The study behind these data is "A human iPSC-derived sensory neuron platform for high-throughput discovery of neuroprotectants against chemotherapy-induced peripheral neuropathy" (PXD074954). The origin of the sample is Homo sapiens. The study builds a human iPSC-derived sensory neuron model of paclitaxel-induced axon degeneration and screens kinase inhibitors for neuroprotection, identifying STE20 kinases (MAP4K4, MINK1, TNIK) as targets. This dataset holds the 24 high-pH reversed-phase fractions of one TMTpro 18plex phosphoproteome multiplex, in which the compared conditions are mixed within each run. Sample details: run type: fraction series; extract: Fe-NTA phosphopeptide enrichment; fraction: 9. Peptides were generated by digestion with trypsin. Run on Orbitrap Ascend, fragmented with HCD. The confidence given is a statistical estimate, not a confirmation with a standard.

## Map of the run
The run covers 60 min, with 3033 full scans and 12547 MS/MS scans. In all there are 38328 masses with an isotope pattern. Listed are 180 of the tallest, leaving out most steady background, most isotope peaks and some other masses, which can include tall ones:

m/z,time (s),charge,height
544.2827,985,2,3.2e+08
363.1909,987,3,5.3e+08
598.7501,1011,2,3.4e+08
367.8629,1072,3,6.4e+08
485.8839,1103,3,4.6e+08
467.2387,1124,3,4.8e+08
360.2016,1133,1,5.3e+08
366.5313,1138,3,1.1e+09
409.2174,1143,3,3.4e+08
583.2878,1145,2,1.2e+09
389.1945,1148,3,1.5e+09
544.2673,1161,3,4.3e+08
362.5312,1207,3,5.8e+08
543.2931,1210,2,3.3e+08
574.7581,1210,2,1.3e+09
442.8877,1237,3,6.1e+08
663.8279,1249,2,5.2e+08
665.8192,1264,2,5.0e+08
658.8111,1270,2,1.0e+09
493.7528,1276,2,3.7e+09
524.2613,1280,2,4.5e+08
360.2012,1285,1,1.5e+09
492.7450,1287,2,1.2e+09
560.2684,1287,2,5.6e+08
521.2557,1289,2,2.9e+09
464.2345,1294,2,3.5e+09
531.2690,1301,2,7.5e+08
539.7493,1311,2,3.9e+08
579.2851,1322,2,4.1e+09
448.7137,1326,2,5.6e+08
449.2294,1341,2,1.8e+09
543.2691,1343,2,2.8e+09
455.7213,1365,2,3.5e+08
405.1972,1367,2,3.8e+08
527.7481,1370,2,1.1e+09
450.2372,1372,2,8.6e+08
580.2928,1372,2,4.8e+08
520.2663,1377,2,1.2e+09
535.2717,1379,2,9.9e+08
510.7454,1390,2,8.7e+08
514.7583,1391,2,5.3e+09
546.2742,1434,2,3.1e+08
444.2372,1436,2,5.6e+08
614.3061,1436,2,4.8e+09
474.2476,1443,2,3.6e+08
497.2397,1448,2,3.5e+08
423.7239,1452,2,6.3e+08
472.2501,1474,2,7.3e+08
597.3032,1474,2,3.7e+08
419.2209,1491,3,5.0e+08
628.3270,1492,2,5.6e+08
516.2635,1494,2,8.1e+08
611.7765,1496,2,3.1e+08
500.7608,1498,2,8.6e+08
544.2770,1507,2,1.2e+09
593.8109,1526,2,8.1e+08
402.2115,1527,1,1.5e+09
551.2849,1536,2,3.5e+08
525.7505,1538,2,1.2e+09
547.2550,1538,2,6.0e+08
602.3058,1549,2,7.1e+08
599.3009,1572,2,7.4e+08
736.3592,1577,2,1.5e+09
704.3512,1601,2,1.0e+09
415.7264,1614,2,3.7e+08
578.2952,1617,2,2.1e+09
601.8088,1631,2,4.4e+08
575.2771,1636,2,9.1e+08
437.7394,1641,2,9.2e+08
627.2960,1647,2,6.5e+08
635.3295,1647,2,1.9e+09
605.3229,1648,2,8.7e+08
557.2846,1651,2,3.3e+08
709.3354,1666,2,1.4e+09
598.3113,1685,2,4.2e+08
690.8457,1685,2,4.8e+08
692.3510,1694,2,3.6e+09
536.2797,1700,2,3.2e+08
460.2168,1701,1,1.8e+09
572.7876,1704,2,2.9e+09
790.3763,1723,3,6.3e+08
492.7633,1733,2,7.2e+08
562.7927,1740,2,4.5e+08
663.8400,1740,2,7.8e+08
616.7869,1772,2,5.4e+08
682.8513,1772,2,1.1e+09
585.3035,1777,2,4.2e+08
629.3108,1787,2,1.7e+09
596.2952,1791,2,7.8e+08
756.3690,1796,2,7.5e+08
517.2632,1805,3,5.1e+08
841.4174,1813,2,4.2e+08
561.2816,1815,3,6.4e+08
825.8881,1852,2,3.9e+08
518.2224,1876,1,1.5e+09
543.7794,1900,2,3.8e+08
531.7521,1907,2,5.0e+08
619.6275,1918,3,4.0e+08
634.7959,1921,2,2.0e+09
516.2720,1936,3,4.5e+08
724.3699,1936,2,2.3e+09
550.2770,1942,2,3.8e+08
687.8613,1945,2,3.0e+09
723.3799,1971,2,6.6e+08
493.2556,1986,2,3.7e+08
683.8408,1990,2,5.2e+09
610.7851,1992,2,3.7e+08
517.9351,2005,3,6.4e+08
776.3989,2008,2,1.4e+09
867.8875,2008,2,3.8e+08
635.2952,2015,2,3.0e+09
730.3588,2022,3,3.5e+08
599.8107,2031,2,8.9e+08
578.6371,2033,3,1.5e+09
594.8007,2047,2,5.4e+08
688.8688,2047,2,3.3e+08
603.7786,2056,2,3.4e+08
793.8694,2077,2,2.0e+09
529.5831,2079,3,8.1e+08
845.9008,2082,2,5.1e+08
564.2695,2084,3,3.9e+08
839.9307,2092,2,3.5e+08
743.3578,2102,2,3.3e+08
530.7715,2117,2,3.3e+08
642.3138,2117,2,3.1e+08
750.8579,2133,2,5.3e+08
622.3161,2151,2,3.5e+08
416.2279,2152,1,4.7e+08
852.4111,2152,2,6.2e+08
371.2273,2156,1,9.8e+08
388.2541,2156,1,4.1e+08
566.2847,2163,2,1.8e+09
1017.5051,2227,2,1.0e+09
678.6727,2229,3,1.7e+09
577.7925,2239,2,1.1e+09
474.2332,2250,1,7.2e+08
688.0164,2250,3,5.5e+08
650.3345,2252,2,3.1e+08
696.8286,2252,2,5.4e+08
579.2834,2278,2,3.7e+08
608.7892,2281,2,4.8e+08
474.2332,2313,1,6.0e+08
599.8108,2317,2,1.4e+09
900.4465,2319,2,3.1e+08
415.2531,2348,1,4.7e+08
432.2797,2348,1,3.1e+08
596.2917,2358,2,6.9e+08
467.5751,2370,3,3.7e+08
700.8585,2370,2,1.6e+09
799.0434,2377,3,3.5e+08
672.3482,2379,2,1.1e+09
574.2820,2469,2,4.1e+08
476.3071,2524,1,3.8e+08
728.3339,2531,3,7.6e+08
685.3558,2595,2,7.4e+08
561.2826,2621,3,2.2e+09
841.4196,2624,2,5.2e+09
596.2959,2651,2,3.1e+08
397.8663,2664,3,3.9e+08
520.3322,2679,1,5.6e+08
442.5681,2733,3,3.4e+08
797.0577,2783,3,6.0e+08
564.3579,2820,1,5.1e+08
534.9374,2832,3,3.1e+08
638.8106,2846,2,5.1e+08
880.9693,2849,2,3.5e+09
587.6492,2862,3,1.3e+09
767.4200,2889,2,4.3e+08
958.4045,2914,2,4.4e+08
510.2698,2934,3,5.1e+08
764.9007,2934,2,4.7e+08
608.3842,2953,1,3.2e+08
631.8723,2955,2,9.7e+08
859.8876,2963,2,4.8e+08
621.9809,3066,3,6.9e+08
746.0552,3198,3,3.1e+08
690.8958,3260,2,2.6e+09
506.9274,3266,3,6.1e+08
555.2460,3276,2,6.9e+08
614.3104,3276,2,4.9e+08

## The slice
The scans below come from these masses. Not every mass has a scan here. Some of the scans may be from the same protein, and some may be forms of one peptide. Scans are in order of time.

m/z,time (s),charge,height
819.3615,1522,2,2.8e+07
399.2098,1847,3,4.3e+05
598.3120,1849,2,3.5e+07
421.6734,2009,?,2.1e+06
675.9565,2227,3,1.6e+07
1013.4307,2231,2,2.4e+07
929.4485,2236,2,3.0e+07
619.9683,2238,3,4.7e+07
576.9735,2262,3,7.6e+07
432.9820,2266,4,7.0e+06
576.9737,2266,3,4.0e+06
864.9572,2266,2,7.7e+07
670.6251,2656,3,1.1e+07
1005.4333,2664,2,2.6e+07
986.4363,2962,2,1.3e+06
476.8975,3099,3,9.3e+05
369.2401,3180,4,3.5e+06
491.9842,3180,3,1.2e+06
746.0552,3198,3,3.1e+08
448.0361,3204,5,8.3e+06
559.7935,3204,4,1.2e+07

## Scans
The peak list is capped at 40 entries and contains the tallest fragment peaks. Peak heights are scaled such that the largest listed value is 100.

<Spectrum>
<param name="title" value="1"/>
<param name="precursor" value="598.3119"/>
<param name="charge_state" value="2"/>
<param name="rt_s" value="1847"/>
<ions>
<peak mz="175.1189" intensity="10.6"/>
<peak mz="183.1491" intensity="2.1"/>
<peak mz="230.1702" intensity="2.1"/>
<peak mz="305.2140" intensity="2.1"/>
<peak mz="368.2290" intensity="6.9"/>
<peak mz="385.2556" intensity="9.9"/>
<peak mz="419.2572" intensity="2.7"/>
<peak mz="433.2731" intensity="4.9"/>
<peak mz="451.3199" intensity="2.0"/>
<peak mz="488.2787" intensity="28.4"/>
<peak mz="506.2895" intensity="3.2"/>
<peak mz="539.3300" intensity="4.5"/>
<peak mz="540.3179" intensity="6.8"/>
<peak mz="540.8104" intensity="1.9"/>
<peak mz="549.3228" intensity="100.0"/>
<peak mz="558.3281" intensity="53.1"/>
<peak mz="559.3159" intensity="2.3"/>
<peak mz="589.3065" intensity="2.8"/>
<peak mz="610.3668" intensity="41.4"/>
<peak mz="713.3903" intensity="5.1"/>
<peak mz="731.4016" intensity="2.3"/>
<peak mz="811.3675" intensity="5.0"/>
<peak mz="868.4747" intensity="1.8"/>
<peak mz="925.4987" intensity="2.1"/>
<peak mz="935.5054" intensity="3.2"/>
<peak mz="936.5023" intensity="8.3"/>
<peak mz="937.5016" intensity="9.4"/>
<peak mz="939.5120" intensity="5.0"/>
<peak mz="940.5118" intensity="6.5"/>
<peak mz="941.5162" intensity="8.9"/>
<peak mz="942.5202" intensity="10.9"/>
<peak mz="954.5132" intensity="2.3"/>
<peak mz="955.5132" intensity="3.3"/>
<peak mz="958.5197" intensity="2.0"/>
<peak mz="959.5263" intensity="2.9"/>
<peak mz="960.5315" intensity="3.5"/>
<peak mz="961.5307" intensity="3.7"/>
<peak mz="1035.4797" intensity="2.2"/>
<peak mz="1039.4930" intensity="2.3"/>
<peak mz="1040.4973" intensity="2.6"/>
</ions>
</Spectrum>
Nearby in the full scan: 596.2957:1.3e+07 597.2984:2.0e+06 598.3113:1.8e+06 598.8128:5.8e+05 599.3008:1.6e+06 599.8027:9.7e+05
Top candidate: [TMTpro]-NS[Phospho]PQPLR (strong)
Source protein: Isoform 2 of Serine/threonine-protein kinase TAO2 (TAOK2, Q9UL54-2)
Assignments:
ion	m/z
y1+	175.1189
cleaved tag	305.2140
y3-NH3+	368.2290
y3+	385.2556
b1+	419.2572
b2-H3PO4+	488.2787
prec-H3PO4++	549.3228
prec-H2O++	589.3065
y5+	610.3668
b4-H3PO4+	713.3903
b4+	811.3675

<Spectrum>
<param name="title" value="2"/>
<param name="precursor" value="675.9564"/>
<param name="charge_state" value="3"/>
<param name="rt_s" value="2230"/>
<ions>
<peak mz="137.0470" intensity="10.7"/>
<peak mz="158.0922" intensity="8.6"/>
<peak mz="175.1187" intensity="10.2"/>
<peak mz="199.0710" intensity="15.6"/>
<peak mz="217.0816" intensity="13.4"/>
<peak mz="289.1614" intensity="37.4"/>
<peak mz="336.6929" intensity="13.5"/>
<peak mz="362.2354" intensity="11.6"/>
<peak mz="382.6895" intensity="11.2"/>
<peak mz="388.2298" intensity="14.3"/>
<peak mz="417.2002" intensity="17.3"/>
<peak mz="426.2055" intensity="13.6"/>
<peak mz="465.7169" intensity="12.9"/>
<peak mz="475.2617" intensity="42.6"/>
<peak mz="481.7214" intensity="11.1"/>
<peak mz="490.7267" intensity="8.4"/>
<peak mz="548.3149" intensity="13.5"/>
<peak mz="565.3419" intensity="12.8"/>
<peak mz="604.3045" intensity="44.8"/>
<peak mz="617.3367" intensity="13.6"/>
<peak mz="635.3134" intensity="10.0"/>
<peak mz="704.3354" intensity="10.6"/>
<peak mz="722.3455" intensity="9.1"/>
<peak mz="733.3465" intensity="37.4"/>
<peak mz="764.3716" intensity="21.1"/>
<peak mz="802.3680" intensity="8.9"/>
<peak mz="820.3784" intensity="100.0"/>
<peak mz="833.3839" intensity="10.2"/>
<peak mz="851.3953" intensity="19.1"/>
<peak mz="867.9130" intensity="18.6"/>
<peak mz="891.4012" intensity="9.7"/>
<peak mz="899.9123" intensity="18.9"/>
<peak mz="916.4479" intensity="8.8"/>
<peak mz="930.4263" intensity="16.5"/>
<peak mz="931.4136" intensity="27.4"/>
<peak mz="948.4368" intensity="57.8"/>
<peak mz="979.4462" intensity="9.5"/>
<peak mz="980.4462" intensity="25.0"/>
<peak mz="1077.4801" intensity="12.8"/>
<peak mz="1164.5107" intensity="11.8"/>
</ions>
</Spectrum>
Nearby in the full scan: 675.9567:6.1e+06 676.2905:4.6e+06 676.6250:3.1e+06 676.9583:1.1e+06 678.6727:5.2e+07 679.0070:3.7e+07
Top candidate: [TMTpro]-GWS[Phospho]M[Oxidation]SEQSEESVGGR (very strong)
Source protein: LIM domain and actin-binding protein 1 (LIMA1, Q9UHB6)
Assignments:
ion	m/z
y1-NH3+	158.0922
y1+	175.1187
SE-H2O internal	199.0710
SE internal	217.0816
y3+	289.1614
b1+	362.2354
y4+	388.2298
y9-H2O++	465.7169
y5+	475.2617
b2+	548.3149
y6+	604.3045
b3-H3PO4+	617.3367
y7+	733.3465
b4-H3PO4+	764.3716
y8-H2O+	802.3680
y8+	820.3784
b5-H3PO4+	851.3953
y9-H2O+	930.4263
y9-NH3+	931.4136
y9+	948.4368
b6-H3PO4+	980.4462
y10+	1077.4801
y11+	1164.5107

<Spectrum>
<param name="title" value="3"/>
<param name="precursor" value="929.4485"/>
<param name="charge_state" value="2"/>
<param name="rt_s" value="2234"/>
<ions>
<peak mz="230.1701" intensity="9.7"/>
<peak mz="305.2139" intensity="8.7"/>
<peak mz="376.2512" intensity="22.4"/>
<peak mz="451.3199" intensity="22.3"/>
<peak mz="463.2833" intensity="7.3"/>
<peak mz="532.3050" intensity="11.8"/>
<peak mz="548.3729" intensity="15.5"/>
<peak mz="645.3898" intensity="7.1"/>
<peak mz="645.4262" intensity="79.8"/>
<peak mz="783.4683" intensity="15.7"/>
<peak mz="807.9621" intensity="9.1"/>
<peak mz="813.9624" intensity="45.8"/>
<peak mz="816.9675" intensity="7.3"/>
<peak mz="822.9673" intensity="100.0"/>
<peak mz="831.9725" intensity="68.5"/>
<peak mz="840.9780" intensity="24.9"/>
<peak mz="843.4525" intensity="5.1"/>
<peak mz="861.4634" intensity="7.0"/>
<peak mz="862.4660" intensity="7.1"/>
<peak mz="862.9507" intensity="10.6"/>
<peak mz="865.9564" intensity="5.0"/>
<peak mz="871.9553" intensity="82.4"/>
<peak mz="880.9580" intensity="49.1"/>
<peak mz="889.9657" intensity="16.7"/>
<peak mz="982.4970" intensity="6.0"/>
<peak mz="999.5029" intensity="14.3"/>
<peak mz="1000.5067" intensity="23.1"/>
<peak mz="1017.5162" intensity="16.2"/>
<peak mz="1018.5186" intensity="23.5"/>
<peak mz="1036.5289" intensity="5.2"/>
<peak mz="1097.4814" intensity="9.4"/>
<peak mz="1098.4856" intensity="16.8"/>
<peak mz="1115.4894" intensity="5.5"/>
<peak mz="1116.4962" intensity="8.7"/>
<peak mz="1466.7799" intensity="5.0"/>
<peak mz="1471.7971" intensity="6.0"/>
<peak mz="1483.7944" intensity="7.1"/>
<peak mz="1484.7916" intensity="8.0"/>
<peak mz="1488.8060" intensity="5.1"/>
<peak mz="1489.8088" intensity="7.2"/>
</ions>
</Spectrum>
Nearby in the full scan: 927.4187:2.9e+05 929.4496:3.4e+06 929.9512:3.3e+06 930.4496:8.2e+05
Top candidate: [TMTpro]-ASS[Phospho]LSESS[Phospho]PPK[TMTpro] (moderate) or [TMTpro]-ASSLS[Phospho]ESS[Phospho]PPK[TMTpro] (very weak) or [TMTpro]-ASS[Phospho]LSES[Phospho]SPPK[TMTpro] (very weak)
Localization is not certain.
Source protein: LIM domain and actin-binding protein 1 (LIMA1, Q9UHB6)
Assignments under the best match:
ion	m/z
cleaved tag	305.2139
b1+	376.2512
y1+	451.3199
b2+	463.2833
b3-H3PO4+	532.3050
y2+	548.3729
b4-H3PO4+	645.3898
y3+	645.4262
b6-H3PO4+	861.4634
b6-H3PO4+ iso1	862.4660
b8-H3PO4+	1115.4894

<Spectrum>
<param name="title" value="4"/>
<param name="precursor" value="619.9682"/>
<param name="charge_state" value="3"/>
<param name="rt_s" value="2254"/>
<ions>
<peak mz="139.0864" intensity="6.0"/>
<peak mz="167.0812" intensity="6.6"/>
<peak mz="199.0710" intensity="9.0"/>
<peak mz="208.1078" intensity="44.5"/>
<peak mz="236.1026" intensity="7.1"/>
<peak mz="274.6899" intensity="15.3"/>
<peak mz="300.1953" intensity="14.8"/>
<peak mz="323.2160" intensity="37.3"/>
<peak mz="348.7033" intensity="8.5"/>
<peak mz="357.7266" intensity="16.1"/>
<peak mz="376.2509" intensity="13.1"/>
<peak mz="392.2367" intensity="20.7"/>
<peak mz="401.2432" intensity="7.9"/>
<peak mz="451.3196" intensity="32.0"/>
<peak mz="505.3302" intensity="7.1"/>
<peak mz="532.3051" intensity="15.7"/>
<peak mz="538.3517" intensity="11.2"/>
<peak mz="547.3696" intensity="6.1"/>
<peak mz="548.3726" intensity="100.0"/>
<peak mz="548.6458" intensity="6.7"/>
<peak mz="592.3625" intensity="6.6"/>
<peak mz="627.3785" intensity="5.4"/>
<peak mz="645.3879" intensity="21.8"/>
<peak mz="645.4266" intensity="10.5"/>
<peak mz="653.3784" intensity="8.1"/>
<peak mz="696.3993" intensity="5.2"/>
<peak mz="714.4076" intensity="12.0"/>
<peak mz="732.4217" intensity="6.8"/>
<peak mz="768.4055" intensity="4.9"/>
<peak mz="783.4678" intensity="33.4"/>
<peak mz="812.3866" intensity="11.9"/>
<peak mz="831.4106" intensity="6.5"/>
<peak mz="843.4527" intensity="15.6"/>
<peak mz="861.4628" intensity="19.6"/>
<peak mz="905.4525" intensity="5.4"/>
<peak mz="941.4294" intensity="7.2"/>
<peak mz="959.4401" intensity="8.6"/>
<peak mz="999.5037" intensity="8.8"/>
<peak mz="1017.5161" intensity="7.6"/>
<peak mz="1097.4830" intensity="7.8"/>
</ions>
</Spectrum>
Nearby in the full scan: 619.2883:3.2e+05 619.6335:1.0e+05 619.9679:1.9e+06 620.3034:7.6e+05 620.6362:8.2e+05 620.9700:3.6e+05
Top candidate: [TMTpro]-ASS[Phospho]LSESS[Phospho]PPK[TMTpro] (moderate) or [TMTpro]-AS[Phospho]SLSESS[Phospho]PPK[TMTpro] (very weak)
Localization is not certain.
Source protein: LIM domain and actin-binding protein 1 (LIMA1, Q9UHB6)
Assignments under the best match:
ion	m/z
y2++	274.6899
y3++	323.2160
y4-H3PO4++	357.7266
b1+	376.2509
y5-H3PO4++	401.2432
y1+	451.3196
b3-H3PO4+	532.3051
y2+	548.3726
b4-H3PO4+	645.3879
y3+	645.4266
b5-H3PO4+	732.4217
b5-H2O+	812.3866
b6-H3PO4+	861.4628
b6-H2O+	941.4294
b6+	959.4401

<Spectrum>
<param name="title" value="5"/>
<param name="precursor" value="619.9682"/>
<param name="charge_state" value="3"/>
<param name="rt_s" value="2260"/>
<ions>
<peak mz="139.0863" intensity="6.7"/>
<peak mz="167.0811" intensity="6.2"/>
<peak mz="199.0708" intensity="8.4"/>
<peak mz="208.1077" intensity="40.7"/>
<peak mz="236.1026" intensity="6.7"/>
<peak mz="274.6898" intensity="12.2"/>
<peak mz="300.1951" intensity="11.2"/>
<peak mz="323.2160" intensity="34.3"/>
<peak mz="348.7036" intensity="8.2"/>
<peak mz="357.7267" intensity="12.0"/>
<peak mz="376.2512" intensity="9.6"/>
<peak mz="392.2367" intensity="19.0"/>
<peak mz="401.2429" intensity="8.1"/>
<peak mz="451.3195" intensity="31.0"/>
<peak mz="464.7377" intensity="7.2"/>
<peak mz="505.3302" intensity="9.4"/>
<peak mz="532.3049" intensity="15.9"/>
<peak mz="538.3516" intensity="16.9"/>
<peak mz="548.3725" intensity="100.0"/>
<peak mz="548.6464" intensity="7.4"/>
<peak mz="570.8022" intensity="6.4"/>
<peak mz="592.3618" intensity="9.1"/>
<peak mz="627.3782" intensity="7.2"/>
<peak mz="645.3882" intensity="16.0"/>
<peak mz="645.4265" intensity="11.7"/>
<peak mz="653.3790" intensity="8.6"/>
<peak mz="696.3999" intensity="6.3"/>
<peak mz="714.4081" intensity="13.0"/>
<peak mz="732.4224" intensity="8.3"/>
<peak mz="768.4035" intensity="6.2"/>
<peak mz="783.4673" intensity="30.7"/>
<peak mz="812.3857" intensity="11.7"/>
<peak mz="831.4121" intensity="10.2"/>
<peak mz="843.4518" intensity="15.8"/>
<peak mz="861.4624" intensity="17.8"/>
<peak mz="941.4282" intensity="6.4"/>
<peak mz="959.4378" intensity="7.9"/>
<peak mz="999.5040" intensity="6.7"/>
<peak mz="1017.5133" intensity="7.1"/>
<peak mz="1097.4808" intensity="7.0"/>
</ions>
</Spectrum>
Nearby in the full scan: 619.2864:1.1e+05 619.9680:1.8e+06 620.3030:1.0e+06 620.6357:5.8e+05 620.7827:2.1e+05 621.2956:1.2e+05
Top candidate: [TMTpro]-ASS[Phospho]LSESS[Phospho]PPK[TMTpro] (moderate) or [TMTpro]-AS[Phospho]SLSESS[Phospho]PPK[TMTpro] (very weak)
Localization is not certain.
Source protein: LIM domain and actin-binding protein 1 (LIMA1, Q9UHB6)
Assignments under the best match:
ion	m/z
y2++	274.6898
y3++	323.2160
y4-H3PO4++	357.7267
b1+	376.2512
y5-H3PO4++	401.2429
y1+	451.3195
b3-H3PO4+	532.3049
y2+	548.3725
b4-H3PO4+	645.3882
y3+	645.4265
b5-H3PO4+	732.4224
b5-H2O+	812.3857
b6-H3PO4+	861.4624
b6-H2O+	941.4282
b6+	959.4378

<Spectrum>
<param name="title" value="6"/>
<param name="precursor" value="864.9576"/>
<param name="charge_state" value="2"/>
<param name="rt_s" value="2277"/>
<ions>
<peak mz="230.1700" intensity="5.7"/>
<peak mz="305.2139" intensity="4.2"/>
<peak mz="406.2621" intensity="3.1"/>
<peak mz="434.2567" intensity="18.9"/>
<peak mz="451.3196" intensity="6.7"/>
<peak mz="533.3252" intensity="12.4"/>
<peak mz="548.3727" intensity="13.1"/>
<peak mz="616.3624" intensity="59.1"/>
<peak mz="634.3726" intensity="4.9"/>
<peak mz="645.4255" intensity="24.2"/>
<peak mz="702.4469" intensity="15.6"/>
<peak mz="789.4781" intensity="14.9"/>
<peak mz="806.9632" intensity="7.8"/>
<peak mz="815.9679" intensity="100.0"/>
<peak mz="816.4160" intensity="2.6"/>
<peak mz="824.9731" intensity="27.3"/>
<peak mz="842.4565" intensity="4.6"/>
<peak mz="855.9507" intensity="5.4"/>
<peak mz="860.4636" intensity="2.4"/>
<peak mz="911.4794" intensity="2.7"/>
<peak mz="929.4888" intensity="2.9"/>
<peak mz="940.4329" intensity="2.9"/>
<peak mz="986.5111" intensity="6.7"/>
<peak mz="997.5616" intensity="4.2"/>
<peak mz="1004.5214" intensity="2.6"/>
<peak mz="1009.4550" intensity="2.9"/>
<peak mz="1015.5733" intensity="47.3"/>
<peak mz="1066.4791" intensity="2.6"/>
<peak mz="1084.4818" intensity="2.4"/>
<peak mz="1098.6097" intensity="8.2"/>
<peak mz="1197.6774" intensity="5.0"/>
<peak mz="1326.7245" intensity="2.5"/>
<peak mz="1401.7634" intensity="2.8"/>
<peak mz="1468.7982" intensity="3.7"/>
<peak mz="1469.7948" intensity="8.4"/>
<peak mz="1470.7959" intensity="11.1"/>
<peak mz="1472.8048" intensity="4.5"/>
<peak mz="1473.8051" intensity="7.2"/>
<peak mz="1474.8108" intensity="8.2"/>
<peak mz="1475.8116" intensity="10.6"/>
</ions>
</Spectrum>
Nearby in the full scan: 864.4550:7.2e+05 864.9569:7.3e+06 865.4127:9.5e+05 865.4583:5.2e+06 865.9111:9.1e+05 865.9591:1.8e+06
Top candidate: [TMTpro]-EVT[Phospho]PESGPPK[TMTpro] (very strong)
Source protein: 28S rRNA (cytosine(4447)-C(5))-methyltransferase (NOP2, P46087)
Assignments:
ion	m/z
cleaved tag	305.2139
a1+	406.2621
b1+	434.2567
y1+	451.3196
b2+	533.3252
y2+	548.3727
b3-H3PO4+	616.3624
y3+	645.4255
y4+	702.4469
y5+	789.4781
prec-H3PO4++	815.9679
b5-H3PO4+	842.4565
prec-H2O++	855.9507
b6-H3PO4+	929.4888
b5+	940.4329
b7-H3PO4+	986.5111
y7-H2O+	997.5616
b6-H2O+	1009.4550
y7+	1015.5733
b7-H2O+	1066.4791
b7+	1084.4818
y8-H3PO4+	1098.6097
y9-H3PO4+	1197.6774

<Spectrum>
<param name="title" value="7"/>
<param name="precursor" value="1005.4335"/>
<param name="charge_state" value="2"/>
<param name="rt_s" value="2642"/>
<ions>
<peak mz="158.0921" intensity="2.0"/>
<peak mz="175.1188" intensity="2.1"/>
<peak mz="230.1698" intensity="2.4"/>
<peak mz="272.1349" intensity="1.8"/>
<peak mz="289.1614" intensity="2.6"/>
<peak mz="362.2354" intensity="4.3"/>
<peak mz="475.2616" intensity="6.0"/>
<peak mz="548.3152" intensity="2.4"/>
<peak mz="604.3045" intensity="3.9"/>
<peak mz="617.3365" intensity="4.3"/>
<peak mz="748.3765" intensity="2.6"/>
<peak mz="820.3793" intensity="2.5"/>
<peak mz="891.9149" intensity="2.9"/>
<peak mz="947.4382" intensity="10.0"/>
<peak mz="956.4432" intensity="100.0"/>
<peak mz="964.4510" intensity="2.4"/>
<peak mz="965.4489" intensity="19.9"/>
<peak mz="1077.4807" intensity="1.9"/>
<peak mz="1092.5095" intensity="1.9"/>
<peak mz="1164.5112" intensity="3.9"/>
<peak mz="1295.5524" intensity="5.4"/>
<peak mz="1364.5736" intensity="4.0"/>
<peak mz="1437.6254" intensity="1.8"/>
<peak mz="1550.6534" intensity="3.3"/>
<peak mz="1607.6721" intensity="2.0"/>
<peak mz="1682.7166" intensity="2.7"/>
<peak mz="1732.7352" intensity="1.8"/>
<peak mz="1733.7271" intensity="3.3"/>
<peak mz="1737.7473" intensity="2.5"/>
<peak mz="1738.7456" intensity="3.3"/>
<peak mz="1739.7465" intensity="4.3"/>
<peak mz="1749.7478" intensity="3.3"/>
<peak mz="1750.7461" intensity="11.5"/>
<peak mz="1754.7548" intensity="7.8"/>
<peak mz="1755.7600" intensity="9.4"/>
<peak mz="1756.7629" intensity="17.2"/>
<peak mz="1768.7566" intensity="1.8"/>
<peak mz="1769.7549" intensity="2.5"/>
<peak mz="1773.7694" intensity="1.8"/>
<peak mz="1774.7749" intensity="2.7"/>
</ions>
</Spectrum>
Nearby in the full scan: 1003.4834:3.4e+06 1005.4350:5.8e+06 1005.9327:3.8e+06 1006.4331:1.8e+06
Relative to scan 2, this peptide measures about 15.99 Da lighter. Recurring here: that scan's b2+, y1+, y3+, y5+, y6+, y8+, y10+ and y11+.
Top candidate: [TMTpro]-GWS[Phospho]MSEQSEESVGGR (very strong)
Source protein: LIM domain and actin-binding protein 1 (LIMA1, Q9UHB6)
Assignments:
ion	m/z
y1-NH3+	158.0921
y1+	175.1188
y3-NH3+	272.1349
y3+	289.1614
b1+	362.2354
y5+	475.2616
b2+	548.3152
y6+	604.3045
b3-H3PO4+	617.3365
b4-H3PO4+	748.3765
y8+	820.3793
prec-H3PO4++	956.4432
b6-H3PO4+	964.4510
y10+	1077.4807
b7-H3PO4+	1092.5095
y11+	1164.5112
y12+	1295.5524
y13-H3PO4+	1364.5736
b10-H3PO4+	1437.6254
y14-H3PO4+	1550.6534

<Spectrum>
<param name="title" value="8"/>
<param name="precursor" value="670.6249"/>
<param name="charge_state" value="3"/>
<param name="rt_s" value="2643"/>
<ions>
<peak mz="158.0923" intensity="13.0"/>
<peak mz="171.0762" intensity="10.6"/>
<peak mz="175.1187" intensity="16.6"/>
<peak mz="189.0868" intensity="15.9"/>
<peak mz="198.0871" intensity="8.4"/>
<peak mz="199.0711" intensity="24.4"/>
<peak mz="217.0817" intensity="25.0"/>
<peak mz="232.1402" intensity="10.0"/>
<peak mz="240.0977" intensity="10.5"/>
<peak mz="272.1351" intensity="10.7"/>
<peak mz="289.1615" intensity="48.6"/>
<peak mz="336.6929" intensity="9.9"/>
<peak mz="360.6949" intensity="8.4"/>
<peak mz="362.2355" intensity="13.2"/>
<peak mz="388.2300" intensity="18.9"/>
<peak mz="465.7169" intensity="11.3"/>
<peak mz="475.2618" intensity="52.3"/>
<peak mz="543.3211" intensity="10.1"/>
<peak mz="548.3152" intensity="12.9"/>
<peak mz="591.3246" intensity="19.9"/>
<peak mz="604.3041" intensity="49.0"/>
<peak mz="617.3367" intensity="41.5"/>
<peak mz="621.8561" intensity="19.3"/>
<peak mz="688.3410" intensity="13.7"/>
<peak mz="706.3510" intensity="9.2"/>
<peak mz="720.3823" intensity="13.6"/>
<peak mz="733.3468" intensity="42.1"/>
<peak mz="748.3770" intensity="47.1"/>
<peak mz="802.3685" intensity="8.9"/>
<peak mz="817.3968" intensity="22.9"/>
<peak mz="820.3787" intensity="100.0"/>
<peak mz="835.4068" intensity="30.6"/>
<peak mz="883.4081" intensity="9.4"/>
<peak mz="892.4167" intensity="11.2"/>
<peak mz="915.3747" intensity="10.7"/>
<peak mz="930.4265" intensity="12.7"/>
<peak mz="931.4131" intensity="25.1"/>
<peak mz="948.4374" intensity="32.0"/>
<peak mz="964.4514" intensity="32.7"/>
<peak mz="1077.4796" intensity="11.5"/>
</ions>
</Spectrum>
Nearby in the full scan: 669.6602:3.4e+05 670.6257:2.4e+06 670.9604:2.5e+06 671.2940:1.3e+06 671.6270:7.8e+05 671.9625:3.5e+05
Same neutral mass as scan 7, in a different charge state and at about the same time. The peaks in common include that scan's b1+, b2+, y1+, y3+, y5+, y6+, y8+ and y10+.
Top candidate: [TMTpro]-GWS[Phospho]MSEQSEESVGGR (very strong)
Source protein: LIM domain and actin-binding protein 1 (LIMA1, Q9UHB6)
Assignments:
ion	m/z
y1-NH3+	158.0923
y1+	175.1187
SE-CO internal	189.0868
SE-H2O internal	199.0711
SE internal	217.0817
y2+	232.1402
y3-NH3+	272.1351
y3+	289.1615
b1+	362.2355
y4+	388.2300
y9-H2O++	465.7169
y5+	475.2618
b2+	548.3152
y6+	604.3041
b3-H3PO4+	617.3367
y7+	733.3468
b4-H3PO4+	748.3770
y8-H2O+	802.3685
y8+	820.3787
b5-H3PO4+	835.4068
b5-H2O+	915.3747
y9-H2O+	930.4265
y9-NH3+	931.4131
y9+	948.4374
b6-H3PO4+	964.4514
y10+	1077.4796

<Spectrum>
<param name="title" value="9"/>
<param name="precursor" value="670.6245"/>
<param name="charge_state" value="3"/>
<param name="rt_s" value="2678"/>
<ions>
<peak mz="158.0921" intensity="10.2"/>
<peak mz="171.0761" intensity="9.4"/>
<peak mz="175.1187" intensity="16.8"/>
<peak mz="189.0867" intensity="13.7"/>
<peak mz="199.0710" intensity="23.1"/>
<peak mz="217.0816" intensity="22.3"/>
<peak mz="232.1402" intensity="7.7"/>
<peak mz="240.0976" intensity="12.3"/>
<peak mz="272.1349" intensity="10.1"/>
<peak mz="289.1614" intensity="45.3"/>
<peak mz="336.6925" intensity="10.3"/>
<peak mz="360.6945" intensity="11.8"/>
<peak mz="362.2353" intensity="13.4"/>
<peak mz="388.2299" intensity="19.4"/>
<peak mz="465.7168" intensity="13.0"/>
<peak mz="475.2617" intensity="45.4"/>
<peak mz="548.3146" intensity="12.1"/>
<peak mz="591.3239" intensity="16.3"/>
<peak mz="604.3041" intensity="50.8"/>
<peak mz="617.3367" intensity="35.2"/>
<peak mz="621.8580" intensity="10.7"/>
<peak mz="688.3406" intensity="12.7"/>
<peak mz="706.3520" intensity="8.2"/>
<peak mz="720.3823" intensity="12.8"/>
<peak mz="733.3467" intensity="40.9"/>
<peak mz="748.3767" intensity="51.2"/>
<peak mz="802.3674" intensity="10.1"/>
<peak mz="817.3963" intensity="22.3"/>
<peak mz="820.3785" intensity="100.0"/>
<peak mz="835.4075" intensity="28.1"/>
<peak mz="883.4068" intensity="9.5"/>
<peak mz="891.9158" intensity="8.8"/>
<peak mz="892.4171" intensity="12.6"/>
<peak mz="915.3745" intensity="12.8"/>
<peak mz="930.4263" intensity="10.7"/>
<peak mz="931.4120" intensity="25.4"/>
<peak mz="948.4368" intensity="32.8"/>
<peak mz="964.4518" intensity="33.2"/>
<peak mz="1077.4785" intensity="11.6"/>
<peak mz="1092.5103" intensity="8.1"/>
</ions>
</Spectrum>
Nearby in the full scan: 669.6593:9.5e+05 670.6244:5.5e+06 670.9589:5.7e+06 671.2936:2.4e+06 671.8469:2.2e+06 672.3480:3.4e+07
The same neutral mass as scan 7, in a different charge state. Shared peaks include that scan's b1+, b2+, y1+, y3+, y5+, y6+, y8+ and y10+.
Top candidate: [TMTpro]-GWS[Phospho]MSEQSEESVGGR (very strong)
Source protein: LIM domain and actin-binding protein 1 (LIMA1, Q9UHB6)
Assignments:
ion	m/z
y1-NH3+	158.0921
y1+	175.1187
SE-CO internal	189.0867
SE-H2O internal	199.0710
SE internal	217.0816
y2+	232.1402
y3-NH3+	272.1349
y3+	289.1614
b1+	362.2353
y4+	388.2299
y9-H2O++	465.7168
y5+	475.2617
b2+	548.3146
y6+	604.3041
b3-H3PO4+	617.3367
y7+	733.3467
b4-H3PO4+	748.3767
y8-H2O+	802.3674
y8+	820.3785
b5-H3PO4+	835.4075
b5-H2O+	915.3745
y9-H2O+	930.4263
y9-NH3+	931.4120
y9+	948.4368
b6-H3PO4+	964.4518
y10+	1077.4785
b7-H3PO4+	1092.5103

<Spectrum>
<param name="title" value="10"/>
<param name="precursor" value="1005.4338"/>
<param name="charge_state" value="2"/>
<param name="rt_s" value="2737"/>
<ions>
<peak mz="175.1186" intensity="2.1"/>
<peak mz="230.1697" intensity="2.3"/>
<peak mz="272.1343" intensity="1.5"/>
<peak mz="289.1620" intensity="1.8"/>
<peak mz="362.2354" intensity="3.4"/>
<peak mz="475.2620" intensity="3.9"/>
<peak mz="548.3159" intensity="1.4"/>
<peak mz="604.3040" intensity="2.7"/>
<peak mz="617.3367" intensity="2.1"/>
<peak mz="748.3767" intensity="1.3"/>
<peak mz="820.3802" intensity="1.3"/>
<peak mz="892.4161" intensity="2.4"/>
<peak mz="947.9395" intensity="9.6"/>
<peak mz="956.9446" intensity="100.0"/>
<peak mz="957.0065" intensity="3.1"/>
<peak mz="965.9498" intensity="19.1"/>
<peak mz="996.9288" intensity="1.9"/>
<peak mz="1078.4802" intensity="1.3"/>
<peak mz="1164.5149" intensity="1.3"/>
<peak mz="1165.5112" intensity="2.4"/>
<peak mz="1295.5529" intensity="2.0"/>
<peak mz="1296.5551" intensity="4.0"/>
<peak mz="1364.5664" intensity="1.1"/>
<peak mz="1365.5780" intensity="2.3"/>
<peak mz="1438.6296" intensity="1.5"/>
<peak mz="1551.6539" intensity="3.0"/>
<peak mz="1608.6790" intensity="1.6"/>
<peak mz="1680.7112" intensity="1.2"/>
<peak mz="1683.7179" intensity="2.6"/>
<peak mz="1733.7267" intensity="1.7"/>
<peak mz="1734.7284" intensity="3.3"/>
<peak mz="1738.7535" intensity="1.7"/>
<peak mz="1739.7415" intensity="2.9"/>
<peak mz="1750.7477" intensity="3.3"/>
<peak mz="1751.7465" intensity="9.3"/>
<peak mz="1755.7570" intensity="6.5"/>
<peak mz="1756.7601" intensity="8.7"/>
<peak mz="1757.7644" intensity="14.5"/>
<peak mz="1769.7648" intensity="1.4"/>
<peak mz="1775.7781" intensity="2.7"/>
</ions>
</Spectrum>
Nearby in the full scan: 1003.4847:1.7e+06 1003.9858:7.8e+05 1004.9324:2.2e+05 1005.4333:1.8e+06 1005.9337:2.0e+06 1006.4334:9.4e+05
The same neutral mass as scan 8, at another charge, but 2 min later. Recurring here: scan 8's b1+, b2+, y1+, y3+, y5+, y6+ and y8+.
Top candidate: [TMTpro]-GWS[Phospho]MSEQSEESVGGR (strong)
Source protein: LIM domain and actin-binding protein 1 (LIMA1, Q9UHB6)
Assignments:
ion	m/z
y1+	175.1186
y3-NH3+	272.1343
y3+	289.1620
b1+	362.2354
y5+	475.2620
b2+	548.3159
y6+	604.3040
b3-H3PO4+	617.3367
b4-H3PO4+	748.3767
y8+	820.3802
prec-NH3++	996.9288
y11+	1164.5149
y12+	1295.5529
y13-H3PO4+	1364.5664

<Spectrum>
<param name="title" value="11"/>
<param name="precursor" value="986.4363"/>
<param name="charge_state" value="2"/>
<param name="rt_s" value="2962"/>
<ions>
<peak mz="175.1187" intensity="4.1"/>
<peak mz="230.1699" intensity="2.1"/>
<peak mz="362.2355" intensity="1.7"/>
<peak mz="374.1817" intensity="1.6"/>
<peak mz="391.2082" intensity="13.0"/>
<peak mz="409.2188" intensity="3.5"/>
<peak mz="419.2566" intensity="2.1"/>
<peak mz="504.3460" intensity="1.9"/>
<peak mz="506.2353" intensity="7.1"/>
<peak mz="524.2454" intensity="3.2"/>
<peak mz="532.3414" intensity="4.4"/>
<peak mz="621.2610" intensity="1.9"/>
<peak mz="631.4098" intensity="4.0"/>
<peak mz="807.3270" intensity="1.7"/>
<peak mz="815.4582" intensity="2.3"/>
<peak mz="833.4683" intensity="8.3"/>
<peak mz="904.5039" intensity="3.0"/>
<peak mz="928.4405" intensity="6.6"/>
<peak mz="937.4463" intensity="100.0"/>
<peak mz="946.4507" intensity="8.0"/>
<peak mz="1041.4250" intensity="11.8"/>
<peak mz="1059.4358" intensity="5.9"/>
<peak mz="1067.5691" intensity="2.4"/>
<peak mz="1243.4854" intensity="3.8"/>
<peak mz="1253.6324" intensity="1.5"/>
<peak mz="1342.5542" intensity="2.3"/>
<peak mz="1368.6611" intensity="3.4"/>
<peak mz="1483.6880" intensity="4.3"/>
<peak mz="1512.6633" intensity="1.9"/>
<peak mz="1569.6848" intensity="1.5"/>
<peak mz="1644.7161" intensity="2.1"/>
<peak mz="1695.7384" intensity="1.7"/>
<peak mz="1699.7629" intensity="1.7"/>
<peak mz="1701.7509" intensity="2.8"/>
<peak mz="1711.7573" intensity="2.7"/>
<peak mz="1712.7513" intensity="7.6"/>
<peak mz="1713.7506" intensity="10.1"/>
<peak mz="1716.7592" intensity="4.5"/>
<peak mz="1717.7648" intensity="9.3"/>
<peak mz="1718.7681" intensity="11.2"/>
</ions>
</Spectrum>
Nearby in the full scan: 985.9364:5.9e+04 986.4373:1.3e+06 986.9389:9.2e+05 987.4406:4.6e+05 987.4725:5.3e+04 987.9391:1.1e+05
Top candidate: [TMTpro]-GGLVSDAYGEDDFS[Phospho]R (very strong)
Source protein: SAP30-binding protein (SAP30BP, Q9UHR5)
Assignments:
ion	m/z
y1+	175.1187
b1+	362.2355
y3-H3PO4+	391.2082
b2+	419.2566
a3+	504.3460
y4-H3PO4+	506.2353
b3+	532.3414
y5-H3PO4+	621.2610
b4+	631.4098
y7-H3PO4+	807.3270
b6-H2O+	815.4582
b6+	833.4683
b7+	904.5039
prec-H3PO4++	937.4463
y9-H3PO4+	1041.4250
b8+	1067.5691
y11-H3PO4+	1243.4854
b10+	1253.6324
y12-H3PO4+	1342.5542
b11+	1368.6611
b12+	1483.6880
y14-H3PO4+	1512.6633
b14-H3PO4+	1699.7629

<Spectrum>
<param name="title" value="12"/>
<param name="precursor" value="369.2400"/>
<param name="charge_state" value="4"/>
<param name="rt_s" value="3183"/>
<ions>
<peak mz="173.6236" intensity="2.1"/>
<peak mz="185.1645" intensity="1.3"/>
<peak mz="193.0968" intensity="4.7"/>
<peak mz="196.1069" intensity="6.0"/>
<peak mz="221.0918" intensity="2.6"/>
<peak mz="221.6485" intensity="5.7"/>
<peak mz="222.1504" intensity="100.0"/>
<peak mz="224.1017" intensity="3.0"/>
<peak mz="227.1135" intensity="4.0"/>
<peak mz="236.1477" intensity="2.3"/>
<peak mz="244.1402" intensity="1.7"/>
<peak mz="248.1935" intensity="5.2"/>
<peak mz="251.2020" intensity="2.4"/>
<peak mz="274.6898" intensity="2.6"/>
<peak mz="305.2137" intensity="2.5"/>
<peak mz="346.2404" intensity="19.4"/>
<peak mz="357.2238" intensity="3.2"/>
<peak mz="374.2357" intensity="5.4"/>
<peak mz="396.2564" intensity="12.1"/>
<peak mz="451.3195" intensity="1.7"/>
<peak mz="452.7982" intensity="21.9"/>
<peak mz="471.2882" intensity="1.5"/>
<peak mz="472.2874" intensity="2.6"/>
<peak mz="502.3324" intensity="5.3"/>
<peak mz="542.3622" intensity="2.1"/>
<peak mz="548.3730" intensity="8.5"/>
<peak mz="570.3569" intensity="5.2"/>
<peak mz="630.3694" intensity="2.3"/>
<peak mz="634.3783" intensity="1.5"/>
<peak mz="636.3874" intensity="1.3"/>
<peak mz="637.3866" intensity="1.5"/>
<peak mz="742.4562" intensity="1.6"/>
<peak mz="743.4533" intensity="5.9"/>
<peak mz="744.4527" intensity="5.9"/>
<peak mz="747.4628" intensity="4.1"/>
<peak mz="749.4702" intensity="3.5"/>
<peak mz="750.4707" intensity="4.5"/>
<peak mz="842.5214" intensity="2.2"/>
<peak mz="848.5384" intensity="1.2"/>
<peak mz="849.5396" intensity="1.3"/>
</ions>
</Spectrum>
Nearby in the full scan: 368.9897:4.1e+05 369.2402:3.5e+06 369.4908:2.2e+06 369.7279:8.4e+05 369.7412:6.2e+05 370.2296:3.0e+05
Top candidate: [TMTpro]-S[Dehydrated]PVK[TMTpro]TVPR (strong)
Source protein: Protein TASOR 2 (TASOR2, Q5VWN6)
Assignments:
ion	m/z
cleaved tag	305.2137
a1+	346.2404
b1+	374.2357
y5++	452.7982
b2+	471.2882
y4+	472.2874
y6++	502.3324
a3+	542.3622
b3+	570.3569

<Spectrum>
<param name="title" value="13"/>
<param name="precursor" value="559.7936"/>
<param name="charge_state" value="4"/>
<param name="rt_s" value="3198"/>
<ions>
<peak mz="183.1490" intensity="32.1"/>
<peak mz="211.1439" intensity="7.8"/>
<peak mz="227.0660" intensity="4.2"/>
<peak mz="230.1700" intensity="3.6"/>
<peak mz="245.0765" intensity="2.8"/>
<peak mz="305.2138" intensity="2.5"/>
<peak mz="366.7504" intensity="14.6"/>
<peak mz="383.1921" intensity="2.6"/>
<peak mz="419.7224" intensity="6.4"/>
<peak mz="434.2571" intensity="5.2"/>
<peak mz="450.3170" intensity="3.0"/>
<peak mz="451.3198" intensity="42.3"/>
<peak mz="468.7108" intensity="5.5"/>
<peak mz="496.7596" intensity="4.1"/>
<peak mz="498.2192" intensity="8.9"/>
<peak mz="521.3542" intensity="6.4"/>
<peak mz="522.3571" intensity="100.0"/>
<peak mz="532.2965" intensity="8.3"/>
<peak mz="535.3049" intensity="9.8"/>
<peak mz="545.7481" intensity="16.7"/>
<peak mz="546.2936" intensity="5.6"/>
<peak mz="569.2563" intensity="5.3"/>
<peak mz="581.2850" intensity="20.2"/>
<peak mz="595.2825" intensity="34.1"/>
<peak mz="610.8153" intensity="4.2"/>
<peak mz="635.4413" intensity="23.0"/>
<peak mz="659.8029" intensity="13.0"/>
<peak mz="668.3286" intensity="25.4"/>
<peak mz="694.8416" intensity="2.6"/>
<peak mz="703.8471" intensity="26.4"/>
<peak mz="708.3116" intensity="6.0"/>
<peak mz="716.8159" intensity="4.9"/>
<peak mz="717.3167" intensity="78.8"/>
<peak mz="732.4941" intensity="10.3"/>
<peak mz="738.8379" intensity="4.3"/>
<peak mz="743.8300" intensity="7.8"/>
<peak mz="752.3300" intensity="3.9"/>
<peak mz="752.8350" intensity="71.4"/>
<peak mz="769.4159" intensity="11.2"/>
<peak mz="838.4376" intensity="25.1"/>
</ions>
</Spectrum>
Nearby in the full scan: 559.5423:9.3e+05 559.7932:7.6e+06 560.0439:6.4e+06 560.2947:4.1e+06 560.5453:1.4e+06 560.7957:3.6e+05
Top candidate: [TMTpro]-ETPHS[Phospho]PGVEDAPIAK[TMTpro] (very strong)
Source protein: LIM domain and actin-binding protein 1 (LIMA1, Q9UHB6)
Assignments:
ion	m/z
PI-CO internal	183.1490
PI internal	211.1439
ED-H2O internal	227.0660
ED internal	245.0765
cleaved tag	305.2138
y4++	366.7504
PGVE internal	383.1921
b5-H3PO4++	419.7224
b1+	434.2571
y1+	451.3198
b5++	468.7108
b7-H3PO4++	496.7596
PGVED internal	498.2192
y2+	522.3571
b2+	535.3049
b7++	545.7481
b8-H3PO4++	546.2936
PGVEDA internal	569.2563
b8++	595.2825
b9-H3PO4++	610.8153
y3+	635.4413
b9++	659.8029
b10-H3PO4++	668.3286
b11-H3PO4++	703.8471
b10-H2O++	708.3116
b10++	717.3167
y4+	732.4941
b11-H2O++	743.8300
b11++	752.8350
b4+	769.4159
b5-H3PO4+	838.4376

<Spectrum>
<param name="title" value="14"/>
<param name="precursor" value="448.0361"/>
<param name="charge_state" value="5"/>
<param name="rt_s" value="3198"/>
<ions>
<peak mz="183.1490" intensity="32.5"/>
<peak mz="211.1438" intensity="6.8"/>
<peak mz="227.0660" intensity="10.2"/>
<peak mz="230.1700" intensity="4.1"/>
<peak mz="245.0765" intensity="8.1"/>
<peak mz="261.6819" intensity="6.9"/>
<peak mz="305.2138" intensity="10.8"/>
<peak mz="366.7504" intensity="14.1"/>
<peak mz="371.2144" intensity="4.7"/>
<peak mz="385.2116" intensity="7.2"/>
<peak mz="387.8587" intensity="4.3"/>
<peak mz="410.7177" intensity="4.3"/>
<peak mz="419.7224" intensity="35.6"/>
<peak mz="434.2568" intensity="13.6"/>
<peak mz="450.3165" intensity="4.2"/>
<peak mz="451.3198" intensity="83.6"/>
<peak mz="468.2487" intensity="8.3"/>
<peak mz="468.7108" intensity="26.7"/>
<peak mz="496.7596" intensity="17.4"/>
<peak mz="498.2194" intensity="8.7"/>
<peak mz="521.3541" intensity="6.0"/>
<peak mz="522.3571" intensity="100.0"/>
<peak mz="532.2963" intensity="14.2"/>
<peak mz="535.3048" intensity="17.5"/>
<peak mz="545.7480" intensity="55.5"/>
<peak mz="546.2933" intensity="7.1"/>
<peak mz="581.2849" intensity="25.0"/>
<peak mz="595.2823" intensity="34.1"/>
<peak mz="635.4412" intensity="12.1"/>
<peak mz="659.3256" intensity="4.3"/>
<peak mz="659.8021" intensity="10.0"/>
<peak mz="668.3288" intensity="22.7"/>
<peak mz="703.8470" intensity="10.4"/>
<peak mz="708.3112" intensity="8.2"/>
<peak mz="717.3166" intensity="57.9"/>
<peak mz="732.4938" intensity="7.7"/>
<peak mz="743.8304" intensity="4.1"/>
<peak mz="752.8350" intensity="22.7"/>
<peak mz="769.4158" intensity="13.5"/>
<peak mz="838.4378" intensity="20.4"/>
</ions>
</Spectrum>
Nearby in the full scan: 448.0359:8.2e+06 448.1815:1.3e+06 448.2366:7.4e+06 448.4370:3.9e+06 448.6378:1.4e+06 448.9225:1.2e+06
The same neutral mass as scan 13, in a different charge state and at about the same time. Recurring here: that scan's b9++, b10++, b11++, y1+, y2+, y3+, y4+ and y4++.
Top candidate: [TMTpro]-ETPHS[Phospho]PGVEDAPIAK[TMTpro] (very strong)
Source protein: LIM domain and actin-binding protein 1 (LIMA1, Q9UHB6)
Assignments:
ion	m/z
PI-CO internal	183.1490
PI internal	211.1438
ED-H2O internal	227.0660
ED internal	245.0765
y2++	261.6819
cleaved tag	305.2138
y4++	366.7504
b4++	385.2116
b5-H3PO4++	419.7224
b1+	434.2568
y1+	451.3198
b6-H3PO4++	468.2487
b5++	468.7108
b7-H3PO4++	496.7596
PGVED internal	498.2194
y2+	522.3571
b2+	535.3048
b7++	545.7480
b8-H3PO4++	546.2933
b8++	595.2823
y3+	635.4412
b9++	659.8021
b10-H3PO4++	668.3288
b11-H3PO4++	703.8470
b10-H2O++	708.3112
b10++	717.3166
y4+	732.4938
b11-H2O++	743.8304
b11++	752.8350
b4+	769.4158
b5-H3PO4+	838.4378

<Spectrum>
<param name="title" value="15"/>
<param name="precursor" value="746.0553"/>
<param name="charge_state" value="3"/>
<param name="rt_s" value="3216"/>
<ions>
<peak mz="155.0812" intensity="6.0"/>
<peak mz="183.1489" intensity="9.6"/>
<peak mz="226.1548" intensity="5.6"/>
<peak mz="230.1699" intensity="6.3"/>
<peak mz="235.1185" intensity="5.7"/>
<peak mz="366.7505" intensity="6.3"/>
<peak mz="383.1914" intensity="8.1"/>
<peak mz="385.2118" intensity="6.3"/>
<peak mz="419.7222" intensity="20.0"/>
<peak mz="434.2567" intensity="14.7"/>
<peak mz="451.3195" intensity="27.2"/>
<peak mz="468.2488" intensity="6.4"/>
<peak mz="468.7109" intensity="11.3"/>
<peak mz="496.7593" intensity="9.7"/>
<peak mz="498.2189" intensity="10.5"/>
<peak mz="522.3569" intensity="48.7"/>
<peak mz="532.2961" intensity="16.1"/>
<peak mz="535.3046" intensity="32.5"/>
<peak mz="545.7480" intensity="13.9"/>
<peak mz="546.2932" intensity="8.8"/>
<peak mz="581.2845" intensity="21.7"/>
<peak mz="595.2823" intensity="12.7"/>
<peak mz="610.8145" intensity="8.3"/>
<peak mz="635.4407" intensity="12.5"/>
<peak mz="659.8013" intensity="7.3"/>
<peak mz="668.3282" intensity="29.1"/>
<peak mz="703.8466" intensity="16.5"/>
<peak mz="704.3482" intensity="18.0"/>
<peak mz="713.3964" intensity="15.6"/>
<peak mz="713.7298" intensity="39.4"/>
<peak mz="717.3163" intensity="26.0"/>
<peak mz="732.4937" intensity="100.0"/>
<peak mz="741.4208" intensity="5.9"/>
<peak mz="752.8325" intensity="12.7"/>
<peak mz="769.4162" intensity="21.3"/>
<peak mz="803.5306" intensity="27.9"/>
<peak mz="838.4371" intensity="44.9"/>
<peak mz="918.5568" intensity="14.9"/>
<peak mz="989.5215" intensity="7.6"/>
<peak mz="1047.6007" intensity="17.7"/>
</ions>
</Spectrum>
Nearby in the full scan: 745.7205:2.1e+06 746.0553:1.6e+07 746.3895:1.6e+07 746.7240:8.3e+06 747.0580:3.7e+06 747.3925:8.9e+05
The same neutral mass as scan 14, at another charge and at about the same time. The peaks in common include scan 14's b9++, b10++, b11++, y1+, y2+, y3+, y4+ and y4++.
Top candidate: [TMTpro]-ETPHS[Phospho]PGVEDAPIAK[TMTpro] (very strong)
Source protein: LIM domain and actin-binding protein 1 (LIMA1, Q9UHB6)
Assignments:
ion	m/z
PG internal	155.0812
PH internal	235.1185
y4++	366.7505
PGVE internal	383.1914
b4++	385.2118
b5-H3PO4++	419.7222
b1+	434.2567
y1+	451.3195
b6-H3PO4++	468.2488
b5++	468.7109
b7-H3PO4++	496.7593
PGVED internal	498.2189
y2+	522.3569
b2+	535.3046
b7++	545.7480
b8-H3PO4++	546.2932
b8++	595.2823
b9-H3PO4++	610.8145
y3+	635.4407
b9++	659.8013
b10-H3PO4++	668.3282
b11-H3PO4++	703.8466
b11-H3PO4++ iso1	704.3482
prec-H3PO4+++	713.3964
b10++	717.3163
y4+	732.4937
a4+	741.4208
b11++	752.8325
b4+	769.4162
y5+	803.5306
b5-H3PO4+	838.4371
y6+	918.5568
y7+	1047.6007

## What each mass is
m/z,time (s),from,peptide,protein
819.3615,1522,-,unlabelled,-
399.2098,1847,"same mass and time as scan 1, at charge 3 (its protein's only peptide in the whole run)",[TMTpro]-NS[Phospho]PQPLR,TAOK2 (rests on one peptide)
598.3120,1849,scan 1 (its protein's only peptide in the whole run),[TMTpro]-NS[Phospho]PQPLR,TAOK2 (rests on one peptide)
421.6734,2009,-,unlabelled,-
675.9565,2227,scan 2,[TMTpro]-GWS[Phospho]M[Oxidation]SEQSEESVGGR,LIMA1
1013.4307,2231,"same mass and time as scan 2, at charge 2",[TMTpro]-GWS[Phospho]M[Oxidation]SEQSEESVGGR,LIMA1
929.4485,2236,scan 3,[TMTpro]-ASS[Phospho]LSESS[Phospho]PPK[TMTpro] (site uncertain),LIMA1
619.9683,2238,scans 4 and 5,[TMTpro]-ASS[Phospho]LSESS[Phospho]PPK[TMTpro] (site uncertain),LIMA1
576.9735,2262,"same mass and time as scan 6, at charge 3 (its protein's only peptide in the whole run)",[TMTpro]-EVT[Phospho]PESGPPK[TMTpro],NOP2 (rests on one peptide)
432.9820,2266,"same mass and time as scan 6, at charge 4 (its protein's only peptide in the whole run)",[TMTpro]-EVT[Phospho]PESGPPK[TMTpro],NOP2 (rests on one peptide)
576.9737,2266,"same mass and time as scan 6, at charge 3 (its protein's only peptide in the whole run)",[TMTpro]-EVT[Phospho]PESGPPK[TMTpro],NOP2 (rests on one peptide)
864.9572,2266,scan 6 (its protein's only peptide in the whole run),[TMTpro]-EVT[Phospho]PESGPPK[TMTpro],NOP2 (rests on one peptide)
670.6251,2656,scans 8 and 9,[TMTpro]-GWS[Phospho]MSEQSEESVGGR,LIMA1
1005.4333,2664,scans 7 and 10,[TMTpro]-GWS[Phospho]MSEQSEESVGGR,LIMA1
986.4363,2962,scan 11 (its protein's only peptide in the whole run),[TMTpro]-GGLVSDAYGEDDFS[Phospho]R,SAP30BP (rests on one peptide)
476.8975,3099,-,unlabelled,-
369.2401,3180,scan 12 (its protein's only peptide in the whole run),[TMTpro]-S[Dehydrated]PVK[TMTpro]TVPR,TASOR2 (rests on one peptide)
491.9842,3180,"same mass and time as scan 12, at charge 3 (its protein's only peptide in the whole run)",[TMTpro]-S[Dehydrated]PVK[TMTpro]TVPR,TASOR2 (rests on one peptide)
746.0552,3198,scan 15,[TMTpro]-ETPHS[Phospho]PGVEDAPIAK[TMTpro],LIMA1
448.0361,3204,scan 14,[TMTpro]-ETPHS[Phospho]PGVEDAPIAK[TMTpro],LIMA1
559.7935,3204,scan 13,[TMTpro]-ETPHS[Phospho]PGVEDAPIAK[TMTpro],LIMA1

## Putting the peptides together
- Scans 2, 3, 4, 5, 7, 8, 9, 10, 13, 14 and 15: 3 peptides of LIM domain and actin-binding protein 1 (LIMA1, Q9UHB6). These scans cover residues 367-377, 486-500 and 615-629 of its 759 residues.